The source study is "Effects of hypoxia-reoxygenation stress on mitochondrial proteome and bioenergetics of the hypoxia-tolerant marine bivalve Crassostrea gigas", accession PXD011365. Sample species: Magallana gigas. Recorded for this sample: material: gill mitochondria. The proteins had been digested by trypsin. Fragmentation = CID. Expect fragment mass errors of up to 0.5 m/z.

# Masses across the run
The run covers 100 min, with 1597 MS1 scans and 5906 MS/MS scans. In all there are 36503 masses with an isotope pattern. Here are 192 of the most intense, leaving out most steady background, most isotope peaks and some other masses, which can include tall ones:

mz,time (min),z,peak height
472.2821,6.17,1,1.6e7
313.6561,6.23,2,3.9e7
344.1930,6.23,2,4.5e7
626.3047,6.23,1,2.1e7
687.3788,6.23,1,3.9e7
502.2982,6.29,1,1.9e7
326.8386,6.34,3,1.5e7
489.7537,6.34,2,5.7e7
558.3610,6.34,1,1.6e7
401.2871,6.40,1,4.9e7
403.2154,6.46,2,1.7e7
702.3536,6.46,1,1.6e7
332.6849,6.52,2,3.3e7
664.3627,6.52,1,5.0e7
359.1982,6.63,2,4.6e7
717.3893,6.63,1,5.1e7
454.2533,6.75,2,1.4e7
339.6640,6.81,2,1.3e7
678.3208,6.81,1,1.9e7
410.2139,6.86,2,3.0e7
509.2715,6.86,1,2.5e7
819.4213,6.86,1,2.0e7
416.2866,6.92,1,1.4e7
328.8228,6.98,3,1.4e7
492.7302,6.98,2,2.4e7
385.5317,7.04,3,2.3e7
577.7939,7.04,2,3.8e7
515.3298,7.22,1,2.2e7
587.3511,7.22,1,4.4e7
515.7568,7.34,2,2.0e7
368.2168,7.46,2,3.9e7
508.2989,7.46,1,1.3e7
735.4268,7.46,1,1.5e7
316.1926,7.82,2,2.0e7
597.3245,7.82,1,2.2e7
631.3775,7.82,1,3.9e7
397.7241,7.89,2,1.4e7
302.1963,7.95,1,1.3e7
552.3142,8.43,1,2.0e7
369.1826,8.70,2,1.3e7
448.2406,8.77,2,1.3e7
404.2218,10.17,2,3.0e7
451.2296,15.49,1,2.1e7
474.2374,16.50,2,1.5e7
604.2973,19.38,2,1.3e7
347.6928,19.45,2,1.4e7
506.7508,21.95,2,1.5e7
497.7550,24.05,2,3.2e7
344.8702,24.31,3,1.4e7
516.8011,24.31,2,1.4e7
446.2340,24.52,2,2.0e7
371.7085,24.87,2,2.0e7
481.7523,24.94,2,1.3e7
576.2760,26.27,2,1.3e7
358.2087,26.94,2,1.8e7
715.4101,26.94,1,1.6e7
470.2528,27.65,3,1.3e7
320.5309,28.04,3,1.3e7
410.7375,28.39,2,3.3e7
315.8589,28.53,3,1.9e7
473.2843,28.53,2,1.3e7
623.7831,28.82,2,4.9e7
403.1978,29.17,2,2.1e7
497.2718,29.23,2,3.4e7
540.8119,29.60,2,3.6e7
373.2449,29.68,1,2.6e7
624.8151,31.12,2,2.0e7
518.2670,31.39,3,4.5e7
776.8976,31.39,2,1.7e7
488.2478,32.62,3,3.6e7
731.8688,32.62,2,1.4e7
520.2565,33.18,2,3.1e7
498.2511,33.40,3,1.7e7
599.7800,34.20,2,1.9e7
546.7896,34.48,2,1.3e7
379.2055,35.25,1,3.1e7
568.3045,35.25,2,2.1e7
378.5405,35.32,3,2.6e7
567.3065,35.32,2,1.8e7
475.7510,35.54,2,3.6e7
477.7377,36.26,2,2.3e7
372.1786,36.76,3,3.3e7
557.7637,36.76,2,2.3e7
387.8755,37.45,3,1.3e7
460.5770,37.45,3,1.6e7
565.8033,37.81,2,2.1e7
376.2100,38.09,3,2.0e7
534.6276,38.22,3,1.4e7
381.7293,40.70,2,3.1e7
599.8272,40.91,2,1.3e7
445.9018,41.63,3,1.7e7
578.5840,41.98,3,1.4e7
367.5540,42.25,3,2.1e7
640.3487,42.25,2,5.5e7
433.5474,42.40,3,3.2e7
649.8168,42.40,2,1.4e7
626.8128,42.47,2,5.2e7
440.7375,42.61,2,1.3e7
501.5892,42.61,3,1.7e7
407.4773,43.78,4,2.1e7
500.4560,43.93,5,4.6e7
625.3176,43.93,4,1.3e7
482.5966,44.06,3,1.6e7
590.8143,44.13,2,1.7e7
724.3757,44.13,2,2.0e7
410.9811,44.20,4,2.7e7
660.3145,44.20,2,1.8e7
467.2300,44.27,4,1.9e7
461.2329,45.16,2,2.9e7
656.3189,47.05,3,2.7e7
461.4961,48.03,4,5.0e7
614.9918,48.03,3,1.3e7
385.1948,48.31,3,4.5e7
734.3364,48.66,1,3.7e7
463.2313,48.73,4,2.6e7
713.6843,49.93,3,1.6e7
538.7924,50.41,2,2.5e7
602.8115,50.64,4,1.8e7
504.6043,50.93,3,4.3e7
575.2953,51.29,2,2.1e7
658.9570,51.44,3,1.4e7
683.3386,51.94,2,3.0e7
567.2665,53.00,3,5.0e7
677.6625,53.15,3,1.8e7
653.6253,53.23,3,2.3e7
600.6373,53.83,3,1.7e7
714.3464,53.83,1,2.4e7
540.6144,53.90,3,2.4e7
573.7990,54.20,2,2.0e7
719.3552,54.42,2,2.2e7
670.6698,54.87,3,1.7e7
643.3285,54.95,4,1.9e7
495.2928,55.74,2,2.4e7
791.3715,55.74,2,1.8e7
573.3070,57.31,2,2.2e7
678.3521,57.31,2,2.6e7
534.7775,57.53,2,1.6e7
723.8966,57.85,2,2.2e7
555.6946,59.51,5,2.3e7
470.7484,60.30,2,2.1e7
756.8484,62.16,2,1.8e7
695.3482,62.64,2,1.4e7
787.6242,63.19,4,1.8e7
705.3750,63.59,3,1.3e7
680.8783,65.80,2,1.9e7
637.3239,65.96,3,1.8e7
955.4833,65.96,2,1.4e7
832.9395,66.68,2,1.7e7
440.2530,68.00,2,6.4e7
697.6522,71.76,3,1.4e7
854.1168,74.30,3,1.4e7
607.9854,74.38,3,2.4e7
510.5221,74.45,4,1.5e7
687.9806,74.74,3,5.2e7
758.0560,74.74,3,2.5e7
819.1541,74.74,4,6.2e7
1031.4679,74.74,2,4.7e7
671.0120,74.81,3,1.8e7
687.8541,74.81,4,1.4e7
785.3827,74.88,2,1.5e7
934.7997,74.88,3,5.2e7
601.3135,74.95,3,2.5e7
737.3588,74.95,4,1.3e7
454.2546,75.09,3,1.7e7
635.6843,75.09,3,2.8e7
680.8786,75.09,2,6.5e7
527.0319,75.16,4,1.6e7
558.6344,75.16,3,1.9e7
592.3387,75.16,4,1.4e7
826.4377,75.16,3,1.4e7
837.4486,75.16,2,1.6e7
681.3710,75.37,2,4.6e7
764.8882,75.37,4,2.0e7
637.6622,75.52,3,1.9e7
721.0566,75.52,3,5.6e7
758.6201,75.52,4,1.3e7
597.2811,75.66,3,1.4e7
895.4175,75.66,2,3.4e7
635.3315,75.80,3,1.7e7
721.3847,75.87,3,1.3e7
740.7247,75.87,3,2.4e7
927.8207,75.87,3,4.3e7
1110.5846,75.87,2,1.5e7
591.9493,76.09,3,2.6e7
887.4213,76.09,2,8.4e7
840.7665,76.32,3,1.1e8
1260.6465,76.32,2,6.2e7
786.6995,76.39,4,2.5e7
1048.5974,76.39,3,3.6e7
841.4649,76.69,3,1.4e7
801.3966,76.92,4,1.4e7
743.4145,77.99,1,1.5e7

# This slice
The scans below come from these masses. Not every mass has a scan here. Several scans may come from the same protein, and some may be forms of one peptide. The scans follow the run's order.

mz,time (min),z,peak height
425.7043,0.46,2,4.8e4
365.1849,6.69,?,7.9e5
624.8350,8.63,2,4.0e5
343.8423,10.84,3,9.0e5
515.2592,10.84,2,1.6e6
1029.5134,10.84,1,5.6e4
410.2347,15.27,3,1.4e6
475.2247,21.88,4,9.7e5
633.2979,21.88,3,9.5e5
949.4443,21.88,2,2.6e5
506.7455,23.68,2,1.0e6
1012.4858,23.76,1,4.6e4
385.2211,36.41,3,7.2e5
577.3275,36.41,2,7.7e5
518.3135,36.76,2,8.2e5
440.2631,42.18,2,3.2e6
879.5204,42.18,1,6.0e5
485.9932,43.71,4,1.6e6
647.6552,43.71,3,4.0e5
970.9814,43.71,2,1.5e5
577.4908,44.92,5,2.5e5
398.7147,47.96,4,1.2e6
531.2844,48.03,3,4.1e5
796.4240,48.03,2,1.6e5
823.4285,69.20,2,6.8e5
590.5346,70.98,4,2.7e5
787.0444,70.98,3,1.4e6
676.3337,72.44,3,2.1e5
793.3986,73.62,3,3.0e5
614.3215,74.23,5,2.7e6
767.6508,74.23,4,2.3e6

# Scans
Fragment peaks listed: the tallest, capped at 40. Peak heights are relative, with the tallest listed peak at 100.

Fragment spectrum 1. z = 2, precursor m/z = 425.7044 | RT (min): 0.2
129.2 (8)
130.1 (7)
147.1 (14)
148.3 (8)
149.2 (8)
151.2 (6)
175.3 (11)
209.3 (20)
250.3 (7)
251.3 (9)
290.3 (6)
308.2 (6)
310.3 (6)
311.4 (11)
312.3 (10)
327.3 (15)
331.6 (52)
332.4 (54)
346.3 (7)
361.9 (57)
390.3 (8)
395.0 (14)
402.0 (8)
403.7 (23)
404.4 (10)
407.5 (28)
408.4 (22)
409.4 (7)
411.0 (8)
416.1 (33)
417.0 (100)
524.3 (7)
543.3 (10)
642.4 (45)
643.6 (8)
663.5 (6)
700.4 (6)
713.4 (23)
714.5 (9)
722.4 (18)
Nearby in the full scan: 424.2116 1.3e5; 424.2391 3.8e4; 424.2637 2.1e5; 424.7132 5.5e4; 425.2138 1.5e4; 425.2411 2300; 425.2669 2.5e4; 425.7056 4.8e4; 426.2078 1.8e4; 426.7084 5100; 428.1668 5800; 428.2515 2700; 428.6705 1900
Identified fragments: no assignments
Peptide: unidentified

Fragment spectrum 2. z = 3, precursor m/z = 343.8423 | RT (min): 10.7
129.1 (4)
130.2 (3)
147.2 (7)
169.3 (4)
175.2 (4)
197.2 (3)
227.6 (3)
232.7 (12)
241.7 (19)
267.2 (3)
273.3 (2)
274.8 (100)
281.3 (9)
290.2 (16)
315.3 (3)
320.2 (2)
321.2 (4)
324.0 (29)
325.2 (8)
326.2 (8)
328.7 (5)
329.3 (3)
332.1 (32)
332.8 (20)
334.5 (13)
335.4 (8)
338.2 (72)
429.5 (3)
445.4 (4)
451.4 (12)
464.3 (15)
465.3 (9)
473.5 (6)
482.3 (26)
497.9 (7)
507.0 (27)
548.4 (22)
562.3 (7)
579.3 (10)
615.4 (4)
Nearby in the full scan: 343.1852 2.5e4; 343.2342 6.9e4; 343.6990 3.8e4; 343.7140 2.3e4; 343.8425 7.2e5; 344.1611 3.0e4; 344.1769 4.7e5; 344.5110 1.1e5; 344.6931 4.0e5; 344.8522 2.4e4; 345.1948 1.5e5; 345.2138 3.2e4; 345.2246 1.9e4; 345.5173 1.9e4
Identified fragments: y1 at 175.2, y2 at 338.2, y3 at 451.4, y4 at 548.4, y4^2+ at 274.8, b4 at 482.3, b4^2+ at 241.7, b5 at 579.3, b5^2+ at 290.2, y2-17 at 321.2, b4-18 at 464.3, b4-18^2+ at 232.7, b5-17 at 562.3, b5-18^2+ at 281.3
Peptide: QHSEPLYR
Reliability: 99%
From: NADH dehydrogenase [ubiquinone] 1 alpha subcomplex subunit 5 (A0A8W8L022, Magallana gigas)

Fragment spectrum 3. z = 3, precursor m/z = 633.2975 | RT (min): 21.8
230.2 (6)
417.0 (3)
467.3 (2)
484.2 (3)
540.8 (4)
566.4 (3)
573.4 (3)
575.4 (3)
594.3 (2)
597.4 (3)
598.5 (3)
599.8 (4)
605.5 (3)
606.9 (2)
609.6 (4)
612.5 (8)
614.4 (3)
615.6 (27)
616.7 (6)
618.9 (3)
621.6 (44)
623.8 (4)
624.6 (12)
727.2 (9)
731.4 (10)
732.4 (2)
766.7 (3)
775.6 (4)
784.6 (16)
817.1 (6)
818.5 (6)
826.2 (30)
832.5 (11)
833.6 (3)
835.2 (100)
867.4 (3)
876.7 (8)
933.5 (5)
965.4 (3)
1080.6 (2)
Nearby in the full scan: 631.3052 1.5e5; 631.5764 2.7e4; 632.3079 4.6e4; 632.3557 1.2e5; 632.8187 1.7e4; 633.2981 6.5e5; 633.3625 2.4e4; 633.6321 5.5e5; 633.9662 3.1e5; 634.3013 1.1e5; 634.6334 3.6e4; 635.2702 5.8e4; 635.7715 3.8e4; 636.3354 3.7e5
Identified fragments: y7 at 731.4, y8 at 832.5, y8^2+ at 417.0, y9 at 933.5, y9^2+ at 467.3, y10 at 1080.6, y10^2+ at 540.8, y11^2+ at 605.5, y14^2+ at 727.2, y15^2+ at 784.6, y16^2+ at 835.2, b2 at 230.2, b8 at 818.5, b9 at 965.4, b17^2+ at 876.7, y6-18 at 612.5, y16-18^2+ at 826.2, b11-18^2+ at 575.4, b17-18^2+ at 867.4, y7 isotope at 732.4, y8 isotope at 833.6
Peptide: TKTDSGVEFTTTGSHSDK
Reliability: 99%
From: Voltage-dependent anion-selective channel protein 2 (CGI_10008722, K1QXY2, Magallana gigas)

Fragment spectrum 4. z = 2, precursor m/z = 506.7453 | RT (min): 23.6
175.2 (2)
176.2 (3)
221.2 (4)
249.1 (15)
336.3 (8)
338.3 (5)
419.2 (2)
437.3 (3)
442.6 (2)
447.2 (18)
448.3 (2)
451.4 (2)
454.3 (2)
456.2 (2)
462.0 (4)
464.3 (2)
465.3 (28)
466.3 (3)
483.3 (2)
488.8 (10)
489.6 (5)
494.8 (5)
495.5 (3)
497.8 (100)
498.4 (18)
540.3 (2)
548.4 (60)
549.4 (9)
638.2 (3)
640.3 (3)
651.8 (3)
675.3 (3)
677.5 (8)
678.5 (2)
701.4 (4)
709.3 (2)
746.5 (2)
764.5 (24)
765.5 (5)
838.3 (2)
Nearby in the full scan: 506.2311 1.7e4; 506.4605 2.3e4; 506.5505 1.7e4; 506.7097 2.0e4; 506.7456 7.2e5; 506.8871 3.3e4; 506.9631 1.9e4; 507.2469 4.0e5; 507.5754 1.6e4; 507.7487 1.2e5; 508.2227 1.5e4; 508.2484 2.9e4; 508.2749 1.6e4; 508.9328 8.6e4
Relative to scan 2, the neutral mass is about 17.03 Da lighter. Shared peaks include scan 2's y1, y2, y3 and y4. Moved by the same mass: that scan's b4 to 465.3.
Identified fragments: y1 at 175.2, y2 at 338.3, y3 at 451.4, y4 at 548.4, y5 at 677.5, y6 at 764.5, b2 at 249.1, b3 at 336.3, b4 at 465.3, b6 at 675.3, y6-18 at 746.5, b4-18 at 447.2, a2 at 221.2, a4 at 437.3, parent-18^2+ at 497.8, b4 isotope at 466.3, y4 isotope at 549.4, y5 isotope at 678.5, y6 isotope at 765.5
Peptide: (-17.03)-QHSEPLYR
Reliability: 99%
From: NADH dehydrogenase [ubiquinone] 1 alpha subcomplex subunit 5 (A0A8W8L022, Magallana gigas)

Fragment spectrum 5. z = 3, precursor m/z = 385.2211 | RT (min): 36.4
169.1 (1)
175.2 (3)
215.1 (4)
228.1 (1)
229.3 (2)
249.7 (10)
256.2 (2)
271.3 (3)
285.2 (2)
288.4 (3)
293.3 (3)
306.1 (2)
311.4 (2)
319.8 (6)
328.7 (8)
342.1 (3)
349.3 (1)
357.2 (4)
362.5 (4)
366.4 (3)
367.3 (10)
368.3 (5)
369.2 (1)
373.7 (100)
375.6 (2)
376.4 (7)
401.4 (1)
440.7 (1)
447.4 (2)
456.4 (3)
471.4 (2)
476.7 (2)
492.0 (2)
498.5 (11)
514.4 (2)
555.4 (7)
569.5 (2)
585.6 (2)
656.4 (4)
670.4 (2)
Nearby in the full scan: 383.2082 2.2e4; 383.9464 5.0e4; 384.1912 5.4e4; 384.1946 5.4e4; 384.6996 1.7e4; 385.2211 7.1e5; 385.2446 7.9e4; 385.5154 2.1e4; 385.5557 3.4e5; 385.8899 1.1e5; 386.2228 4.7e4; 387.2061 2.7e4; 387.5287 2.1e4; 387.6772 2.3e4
Identified fragments: y1 at 175.2, y2 at 288.4, y4 at 498.5, y4^2+ at 249.7, y5^2+ at 293.3, y6^2+ at 357.2, b6 at 656.4, b6^2+ at 328.7, y2-17 at 271.3
Peptide: GHVFQSPIIR
Reliability: 99%
From: Uncharacterized protein (A0A8W8J9E9, Magallana gigas)

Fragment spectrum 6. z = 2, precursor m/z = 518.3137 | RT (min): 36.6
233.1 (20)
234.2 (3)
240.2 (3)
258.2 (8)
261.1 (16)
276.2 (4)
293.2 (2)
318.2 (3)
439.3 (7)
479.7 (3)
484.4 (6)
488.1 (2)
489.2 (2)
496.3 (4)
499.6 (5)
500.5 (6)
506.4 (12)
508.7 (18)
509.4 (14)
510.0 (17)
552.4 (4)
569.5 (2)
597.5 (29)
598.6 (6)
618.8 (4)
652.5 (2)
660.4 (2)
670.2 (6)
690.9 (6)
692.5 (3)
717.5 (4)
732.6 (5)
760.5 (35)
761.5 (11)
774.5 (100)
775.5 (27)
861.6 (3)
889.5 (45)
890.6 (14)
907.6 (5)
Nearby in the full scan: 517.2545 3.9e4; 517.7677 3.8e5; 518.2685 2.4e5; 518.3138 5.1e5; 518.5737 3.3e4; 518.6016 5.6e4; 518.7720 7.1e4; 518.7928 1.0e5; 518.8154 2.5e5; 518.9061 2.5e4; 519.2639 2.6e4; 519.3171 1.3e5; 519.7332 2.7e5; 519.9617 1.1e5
Identified fragments: y2 at 276.2, y3 at 439.3, y4 at 552.4, b4 at 484.4, b5 at 597.5, b6 at 760.5, b7 at 889.5, y2-18 at 258.2, a5 at 569.5, a6 at 732.6, parent-18^2+ at 509.4, b5 isotope at 598.6, b6 isotope at 761.5, b7 isotope at 890.6
Peptide: RLTILYEK
Reliability: 75%
From: NADH dehydrogenase [ubiquinone] 1 alpha subcomplex subunit 5 (A0A8W8L022, Magallana gigas), if the peptide is right

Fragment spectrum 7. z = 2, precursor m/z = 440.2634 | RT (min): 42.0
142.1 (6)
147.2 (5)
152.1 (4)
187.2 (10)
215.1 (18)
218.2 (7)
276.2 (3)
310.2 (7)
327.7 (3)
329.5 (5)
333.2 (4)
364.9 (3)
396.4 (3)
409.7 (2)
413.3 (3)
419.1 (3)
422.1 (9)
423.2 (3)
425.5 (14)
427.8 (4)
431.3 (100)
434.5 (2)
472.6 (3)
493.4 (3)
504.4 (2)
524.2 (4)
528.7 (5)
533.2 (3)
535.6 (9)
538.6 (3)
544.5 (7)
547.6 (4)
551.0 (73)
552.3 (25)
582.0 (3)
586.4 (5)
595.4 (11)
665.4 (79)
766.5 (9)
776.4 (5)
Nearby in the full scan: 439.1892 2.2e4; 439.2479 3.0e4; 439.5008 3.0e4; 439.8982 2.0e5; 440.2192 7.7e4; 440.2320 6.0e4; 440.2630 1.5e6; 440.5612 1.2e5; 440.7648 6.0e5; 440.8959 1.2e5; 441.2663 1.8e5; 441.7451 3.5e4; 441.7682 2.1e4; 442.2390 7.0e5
Identified fragments: y1 at 147.2, y2 at 276.2, y4 at 552.3, y5 at 665.4, y6 at 766.5, b2 at 215.1, y3-17 at 422.1, b3-18 at 310.2, b5-18 at 586.4, a2 at 187.2, parent-18^2+ at 431.3
Peptide: LTILYEK
Reliability: 95%
From: NADH dehydrogenase [ubiquinone] 1 alpha subcomplex subunit 5 (A0A8W8L022, Magallana gigas)

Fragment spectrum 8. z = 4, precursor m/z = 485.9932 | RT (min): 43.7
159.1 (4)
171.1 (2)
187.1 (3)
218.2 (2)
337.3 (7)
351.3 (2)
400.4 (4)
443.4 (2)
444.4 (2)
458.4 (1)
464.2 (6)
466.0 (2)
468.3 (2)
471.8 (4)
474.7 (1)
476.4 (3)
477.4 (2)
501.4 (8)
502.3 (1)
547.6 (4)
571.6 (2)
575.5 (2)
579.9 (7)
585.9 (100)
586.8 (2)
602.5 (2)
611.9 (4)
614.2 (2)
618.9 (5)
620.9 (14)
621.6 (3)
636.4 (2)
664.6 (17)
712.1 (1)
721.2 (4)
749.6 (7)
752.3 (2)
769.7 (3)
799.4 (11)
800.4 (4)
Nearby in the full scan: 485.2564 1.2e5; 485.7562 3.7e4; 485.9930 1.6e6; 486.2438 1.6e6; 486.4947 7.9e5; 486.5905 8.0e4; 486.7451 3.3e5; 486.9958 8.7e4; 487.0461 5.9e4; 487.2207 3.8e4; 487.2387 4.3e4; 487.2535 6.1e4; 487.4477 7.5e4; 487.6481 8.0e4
Identified fragments: y2 at 218.2, y4 at 444.4, y5 at 501.4, y11^2+ at 620.9, y15^3+ at 585.9, b2 at 187.1, b5 at 602.5, b6^2+ at 351.3, b11^2+ at 664.6, b12^2+ at 721.2, b13^2+ at 749.6, y5 isotope at 502.3
Peptide: SVDHYVFVHNEIGPEAK
Reliability: 99%
From: Uncharacterized protein (CGI_10026419, K1S327, Magallana gigas)

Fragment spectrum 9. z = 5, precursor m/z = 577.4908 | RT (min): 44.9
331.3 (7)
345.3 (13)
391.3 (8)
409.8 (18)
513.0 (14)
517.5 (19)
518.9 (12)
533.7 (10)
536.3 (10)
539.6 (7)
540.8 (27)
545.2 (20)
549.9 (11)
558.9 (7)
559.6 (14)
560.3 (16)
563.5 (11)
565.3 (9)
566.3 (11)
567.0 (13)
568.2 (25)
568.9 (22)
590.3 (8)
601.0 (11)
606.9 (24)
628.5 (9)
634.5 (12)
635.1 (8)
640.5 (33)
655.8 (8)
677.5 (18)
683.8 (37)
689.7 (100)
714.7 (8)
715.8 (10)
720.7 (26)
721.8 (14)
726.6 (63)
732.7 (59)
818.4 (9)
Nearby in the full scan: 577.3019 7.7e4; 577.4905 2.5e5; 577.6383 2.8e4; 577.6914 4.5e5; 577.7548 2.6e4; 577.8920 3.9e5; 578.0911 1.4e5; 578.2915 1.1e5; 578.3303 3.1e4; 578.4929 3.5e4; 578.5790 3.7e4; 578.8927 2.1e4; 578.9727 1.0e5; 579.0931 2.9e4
Identified fragments: y6 at 634.5, y16^3+ at 539.6, y21^3+ at 732.7, b3 at 331.3, b6 at 590.3, b7 at 689.7, y5-18 at 559.6
Peptide: TKTDSGVEFTTTGSHSDKGIISGSLETK
Reliability: 90%
From: Voltage-dependent anion-selective channel protein 2 (CGI_10008722, K1QXY2, Magallana gigas)

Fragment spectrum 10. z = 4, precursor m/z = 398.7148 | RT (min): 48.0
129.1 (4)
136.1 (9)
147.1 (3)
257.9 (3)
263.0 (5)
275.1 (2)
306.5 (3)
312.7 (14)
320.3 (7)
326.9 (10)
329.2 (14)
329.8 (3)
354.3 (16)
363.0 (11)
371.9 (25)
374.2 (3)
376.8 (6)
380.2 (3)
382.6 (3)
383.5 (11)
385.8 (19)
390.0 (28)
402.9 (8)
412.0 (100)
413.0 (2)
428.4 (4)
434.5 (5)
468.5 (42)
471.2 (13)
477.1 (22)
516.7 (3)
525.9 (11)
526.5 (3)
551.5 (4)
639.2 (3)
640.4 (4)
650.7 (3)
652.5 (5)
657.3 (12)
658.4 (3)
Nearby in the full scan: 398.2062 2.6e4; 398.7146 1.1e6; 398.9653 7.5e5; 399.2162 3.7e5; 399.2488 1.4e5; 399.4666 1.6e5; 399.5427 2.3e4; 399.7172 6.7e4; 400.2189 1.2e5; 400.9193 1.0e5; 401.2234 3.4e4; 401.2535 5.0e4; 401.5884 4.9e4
Identified fragments: y1 at 147.1, y4 at 551.5, y5 at 652.5, y5^2+ at 326.9, y6^2+ at 383.5, y7^2+ at 412.0, y8^2+ at 468.5, y8^3+ at 312.7, y9^2+ at 525.9, b5 at 657.3, b5^2+ at 329.2, b6^2+ at 385.8, b5-17 at 640.4, b8^2+ or y12-18^3+ at 471.2, imm. Y at 136.1, b5 isotope at 658.4
Peptide: YKYSDLGLTFKEK
Reliability: 99%
From: Voltage-dependent anion-selective channel protein 2 (CGI_10008722, K1QXY2, Magallana gigas)

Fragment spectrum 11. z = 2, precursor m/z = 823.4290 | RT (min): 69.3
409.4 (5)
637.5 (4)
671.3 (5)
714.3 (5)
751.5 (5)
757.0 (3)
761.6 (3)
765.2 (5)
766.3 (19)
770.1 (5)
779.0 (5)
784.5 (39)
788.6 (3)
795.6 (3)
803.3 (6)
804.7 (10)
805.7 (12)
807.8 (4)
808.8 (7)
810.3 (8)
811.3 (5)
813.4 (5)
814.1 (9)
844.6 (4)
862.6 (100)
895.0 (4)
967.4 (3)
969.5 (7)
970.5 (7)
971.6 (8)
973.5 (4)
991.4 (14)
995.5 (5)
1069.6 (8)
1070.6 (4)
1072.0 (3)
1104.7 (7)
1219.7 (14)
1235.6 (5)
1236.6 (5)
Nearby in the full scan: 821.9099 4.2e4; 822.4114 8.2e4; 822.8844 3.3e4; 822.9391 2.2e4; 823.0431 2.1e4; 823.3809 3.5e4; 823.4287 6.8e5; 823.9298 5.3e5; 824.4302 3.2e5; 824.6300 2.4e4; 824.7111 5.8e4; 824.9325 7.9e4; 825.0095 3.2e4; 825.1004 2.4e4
Identified fragments: y8 at 862.6, y9 at 991.4, y10 at 1104.7, y11 at 1219.7, b7 at 784.5, y8-18 at 844.6, y9-18 at 973.5, b4-18 at 409.4, b6-18 at 637.5, b7-18 at 766.3
Peptide: SILIDLEPGTMDSVR
Reliability: 90%
From: Tubulin beta chain (Q5NT88, Magallana gigas)

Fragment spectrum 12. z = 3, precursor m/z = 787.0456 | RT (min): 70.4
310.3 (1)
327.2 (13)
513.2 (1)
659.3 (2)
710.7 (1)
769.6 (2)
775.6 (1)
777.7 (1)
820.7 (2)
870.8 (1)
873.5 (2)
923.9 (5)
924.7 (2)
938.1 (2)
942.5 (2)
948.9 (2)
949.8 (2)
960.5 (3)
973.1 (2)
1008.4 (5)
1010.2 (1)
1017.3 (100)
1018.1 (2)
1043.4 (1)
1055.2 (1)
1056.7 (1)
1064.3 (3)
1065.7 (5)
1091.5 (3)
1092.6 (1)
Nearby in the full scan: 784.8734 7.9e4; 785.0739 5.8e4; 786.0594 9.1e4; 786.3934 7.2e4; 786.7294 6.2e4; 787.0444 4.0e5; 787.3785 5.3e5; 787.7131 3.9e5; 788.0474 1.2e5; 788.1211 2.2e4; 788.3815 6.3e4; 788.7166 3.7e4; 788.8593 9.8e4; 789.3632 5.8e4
Identified fragments: y3 at 327.2, b9 at 1091.5, b15^2+ at 923.9, b16^2+ at 1017.3, b17^2+ at 1065.7, b9 isotope at 1092.6
Peptide: VWEPLHEEAPKDQWTWPPN
Reliability: 90%
From: NADH dehydrogenase [ubiquinone] 1 alpha subcomplex subunit 5 (A0A8W8L022, Magallana gigas)

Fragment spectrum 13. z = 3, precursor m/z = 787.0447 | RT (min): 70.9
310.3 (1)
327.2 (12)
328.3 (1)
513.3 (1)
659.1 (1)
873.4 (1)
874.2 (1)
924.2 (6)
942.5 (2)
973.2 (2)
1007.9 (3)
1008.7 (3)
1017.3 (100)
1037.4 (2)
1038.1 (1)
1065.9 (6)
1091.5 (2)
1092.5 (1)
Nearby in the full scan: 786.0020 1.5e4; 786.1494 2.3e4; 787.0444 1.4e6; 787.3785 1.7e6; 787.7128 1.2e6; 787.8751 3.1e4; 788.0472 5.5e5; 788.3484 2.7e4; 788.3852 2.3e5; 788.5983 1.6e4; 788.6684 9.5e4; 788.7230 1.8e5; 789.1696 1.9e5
Same precursor as scan 12 and at about the same time. Shared peaks include that scan's b9, b15^2+, b16^2+, b17^2+ and y3.
Identified fragments: y3 at 327.2, b9 at 1091.5, b15^2+ at 924.2, b16^2+ at 1017.3, b17^2+ at 1065.9, b16-18^2+ at 1007.9, b9 isotope at 1092.5
Peptide: VWEPLHEEAPKDQWTWPPN
Reliability: 90%
From: NADH dehydrogenase [ubiquinone] 1 alpha subcomplex subunit 5 (A0A8W8L022, Magallana gigas)

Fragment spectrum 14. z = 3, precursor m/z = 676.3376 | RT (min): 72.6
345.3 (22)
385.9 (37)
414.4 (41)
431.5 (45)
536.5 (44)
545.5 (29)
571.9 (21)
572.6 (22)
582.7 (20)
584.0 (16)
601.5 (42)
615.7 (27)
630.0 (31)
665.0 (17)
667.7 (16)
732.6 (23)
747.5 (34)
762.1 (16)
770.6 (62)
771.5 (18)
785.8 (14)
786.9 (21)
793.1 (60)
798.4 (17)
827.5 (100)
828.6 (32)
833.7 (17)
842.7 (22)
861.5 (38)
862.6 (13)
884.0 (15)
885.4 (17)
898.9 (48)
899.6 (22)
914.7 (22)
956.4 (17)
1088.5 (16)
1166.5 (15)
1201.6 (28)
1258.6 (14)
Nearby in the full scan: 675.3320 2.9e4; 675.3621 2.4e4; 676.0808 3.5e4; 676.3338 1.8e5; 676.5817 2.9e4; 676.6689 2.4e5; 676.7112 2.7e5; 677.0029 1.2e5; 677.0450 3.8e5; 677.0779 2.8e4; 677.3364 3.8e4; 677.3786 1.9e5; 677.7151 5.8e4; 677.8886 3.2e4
Identified fragments: y7 at 861.5, y7^2+ at 431.5, y9^2+ at 536.5, y10^2+ at 571.9, y11^2+ at 615.7, b7 at 798.4, b8 at 885.4, b9 at 956.4, b11 at 1166.5, b11^2+ at 584.0, b14^2+ at 770.6, y7 isotope at 862.6
Peptide: SSPPENWSAPLPEFIEAR
Reliability: 60%
From: Uncharacterized protein (A0A8W8KJI0, Magallana gigas), if the peptide is right

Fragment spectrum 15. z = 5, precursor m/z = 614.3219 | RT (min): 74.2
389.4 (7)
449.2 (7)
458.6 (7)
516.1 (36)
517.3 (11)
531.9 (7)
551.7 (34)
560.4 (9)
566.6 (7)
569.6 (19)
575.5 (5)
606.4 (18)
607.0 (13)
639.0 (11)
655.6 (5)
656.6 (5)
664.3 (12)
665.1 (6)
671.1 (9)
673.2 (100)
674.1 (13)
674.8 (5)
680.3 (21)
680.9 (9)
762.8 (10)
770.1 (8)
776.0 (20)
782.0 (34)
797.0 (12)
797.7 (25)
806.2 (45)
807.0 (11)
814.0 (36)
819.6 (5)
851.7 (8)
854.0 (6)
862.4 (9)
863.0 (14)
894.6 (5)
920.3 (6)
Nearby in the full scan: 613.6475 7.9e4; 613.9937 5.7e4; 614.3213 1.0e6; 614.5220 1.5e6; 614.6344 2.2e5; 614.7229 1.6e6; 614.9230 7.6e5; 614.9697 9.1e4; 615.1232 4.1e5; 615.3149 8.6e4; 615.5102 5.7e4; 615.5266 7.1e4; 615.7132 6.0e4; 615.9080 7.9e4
Identified fragments: y3 at 389.4, y9^2+ at 551.7, y11^2+ at 673.2, b14^2+ at 806.2, b15^2+ at 862.4, b14-18^2+ at 797.0, b13^2+ or y19^3+ at 762.8
Peptide: KLEELLGDVHIEM(+15.99)SLDQADRELQLTR
Reliability: 90%
From: NADH dehydrogenase [ubiquinone] 1 alpha subcomplex subunit 5 (A0A8W8L022, Magallana gigas)

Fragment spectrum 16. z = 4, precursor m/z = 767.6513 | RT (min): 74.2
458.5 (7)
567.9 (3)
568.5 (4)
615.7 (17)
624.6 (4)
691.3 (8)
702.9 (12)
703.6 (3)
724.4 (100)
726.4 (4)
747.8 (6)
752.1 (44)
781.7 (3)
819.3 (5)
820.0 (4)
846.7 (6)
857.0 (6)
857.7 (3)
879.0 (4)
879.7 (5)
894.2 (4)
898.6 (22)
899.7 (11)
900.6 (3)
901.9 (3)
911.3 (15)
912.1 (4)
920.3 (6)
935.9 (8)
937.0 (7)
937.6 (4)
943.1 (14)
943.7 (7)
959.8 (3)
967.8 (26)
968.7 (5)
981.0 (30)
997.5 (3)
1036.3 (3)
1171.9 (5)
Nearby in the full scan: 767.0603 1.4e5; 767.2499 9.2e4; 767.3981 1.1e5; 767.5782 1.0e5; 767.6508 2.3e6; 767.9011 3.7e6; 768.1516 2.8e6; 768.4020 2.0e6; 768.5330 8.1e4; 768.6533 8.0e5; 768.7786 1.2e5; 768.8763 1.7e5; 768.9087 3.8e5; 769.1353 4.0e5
Identified fragments: y14^2+ at 846.7, y16^2+ at 967.8, y18^3+ at 724.4, y24^3+ at 943.1, y25^3+ at 981.0, b6 at 726.4, b9 at 997.5, b10^2+ at 567.9, y10^2+ or b11-18^2+ at 615.7, b8 or y7-17 at 898.6, y15^2+ or b16-18^2+ at 911.3
Peptide: KLEELLGDVHIEM(+15.99)SLDQADRELQLTR
Reliability: 99%
From: NADH dehydrogenase [ubiquinone] 1 alpha subcomplex subunit 5 (A0A8W8L022, Magallana gigas)

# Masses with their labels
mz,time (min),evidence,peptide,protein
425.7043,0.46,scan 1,not assigned,-
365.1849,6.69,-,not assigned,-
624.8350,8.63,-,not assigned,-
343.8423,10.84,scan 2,QHSEPLYR,NADH dehydrogenase [ubiquinone] 1 alpha subcomplex subunit 5 (A0A8W8L022)
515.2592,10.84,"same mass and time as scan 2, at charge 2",QHSEPLYR,NADH dehydrogenase [ubiquinone] 1 alpha subcomplex subunit 5 (A0A8W8L022)
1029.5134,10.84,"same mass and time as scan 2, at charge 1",QHSEPLYR,NADH dehydrogenase [ubiquinone] 1 alpha subcomplex subunit 5 (A0A8W8L022)
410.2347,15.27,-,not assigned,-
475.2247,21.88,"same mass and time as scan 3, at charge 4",TKTDSGVEFTTTGSHSDK,Voltage-dependent anion-selective channel protein 2 (K1QXY2)
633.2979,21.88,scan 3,TKTDSGVEFTTTGSHSDK,Voltage-dependent anion-selective channel protein 2 (K1QXY2)
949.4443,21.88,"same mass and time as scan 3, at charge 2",TKTDSGVEFTTTGSHSDK,Voltage-dependent anion-selective channel protein 2 (K1QXY2)
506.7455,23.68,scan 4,(-17.03)-QHSEPLYR,NADH dehydrogenase [ubiquinone] 1 alpha subcomplex subunit 5 (A0A8W8L022)
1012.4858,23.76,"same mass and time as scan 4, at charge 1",(-17.03)-QHSEPLYR,NADH dehydrogenase [ubiquinone] 1 alpha subcomplex subunit 5 (A0A8W8L022)
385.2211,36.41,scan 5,GHVFQSPIIR,Uncharacterized protein (A0A8W8J9E9)
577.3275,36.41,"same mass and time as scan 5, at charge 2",GHVFQSPIIR,Uncharacterized protein (A0A8W8J9E9)
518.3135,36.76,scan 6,RLTILYEK (uncertain),"NADH dehydrogenase [ubiquinone] 1 alpha subcomplex subunit 5 (A0A8W8L022), if the peptide is right"
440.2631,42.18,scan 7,LTILYEK,NADH dehydrogenase [ubiquinone] 1 alpha subcomplex subunit 5 (A0A8W8L022)
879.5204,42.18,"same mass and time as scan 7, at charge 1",LTILYEK,NADH dehydrogenase [ubiquinone] 1 alpha subcomplex subunit 5 (A0A8W8L022)
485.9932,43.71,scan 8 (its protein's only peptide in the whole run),SVDHYVFVHNEIGPEAK,Uncharacterized protein (K1S327) (rests on one peptide)
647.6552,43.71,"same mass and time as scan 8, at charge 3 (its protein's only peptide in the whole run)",SVDHYVFVHNEIGPEAK,Uncharacterized protein (K1S327) (rests on one peptide)
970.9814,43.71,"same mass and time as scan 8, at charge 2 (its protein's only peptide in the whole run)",SVDHYVFVHNEIGPEAK,Uncharacterized protein (K1S327) (rests on one peptide)
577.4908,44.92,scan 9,TKTDSGVEFTTTGSHSDKGIISGSLETK,Voltage-dependent anion-selective channel protein 2 (K1QXY2)
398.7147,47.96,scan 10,YKYSDLGLTFKEK,Voltage-dependent anion-selective channel protein 2 (K1QXY2)
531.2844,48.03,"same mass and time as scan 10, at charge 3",YKYSDLGLTFKEK,Voltage-dependent anion-selective channel protein 2 (K1QXY2)
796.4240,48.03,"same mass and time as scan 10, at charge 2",YKYSDLGLTFKEK,Voltage-dependent anion-selective channel protein 2 (K1QXY2)
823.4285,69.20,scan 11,SILIDLEPGTMDSVR,Tubulin beta chain (Q5NT88)
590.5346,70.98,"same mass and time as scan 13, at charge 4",VWEPLHEEAPKDQWTWPPN,NADH dehydrogenase [ubiquinone] 1 alpha subcomplex subunit 5 (A0A8W8L022)
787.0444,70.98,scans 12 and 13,VWEPLHEEAPKDQWTWPPN,NADH dehydrogenase [ubiquinone] 1 alpha subcomplex subunit 5 (A0A8W8L022)
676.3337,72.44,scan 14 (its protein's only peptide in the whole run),SSPPENWSAPLPEFIEAR (uncertain),"Uncharacterized protein (A0A8W8KJI0), if the peptide is right (rests on one peptide)"
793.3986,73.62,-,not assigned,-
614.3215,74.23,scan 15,KLEELLGDVHIEM(+15.99)SLDQADRELQLTR,NADH dehydrogenase [ubiquinone] 1 alpha subcomplex subunit 5 (A0A8W8L022)
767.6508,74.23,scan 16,KLEELLGDVHIEM(+15.99)SLDQADRELQLTR,NADH dehydrogenase [ubiquinone] 1 alpha subcomplex subunit 5 (A0A8W8L022)

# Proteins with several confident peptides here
- Scans 2, 4, 7, 12, 13, 15 and 16: 4 peptides of NADH dehydrogenase [ubiquinone] 1 alpha subcomplex subunit 5 (A0A8W8L022, Magallana gigas). These scans cover residues 26-32, 48-55, 69-94 and 101-119 of its 119 residues. Scan 6 may belong here too.
- Scans 3, 9 and 10: 3 peptides of Voltage-dependent anion-selective channel protein 2 (CGI_10008722, K1QXY2, Magallana gigas). These scans cover residues 68-108 of its 316 residues.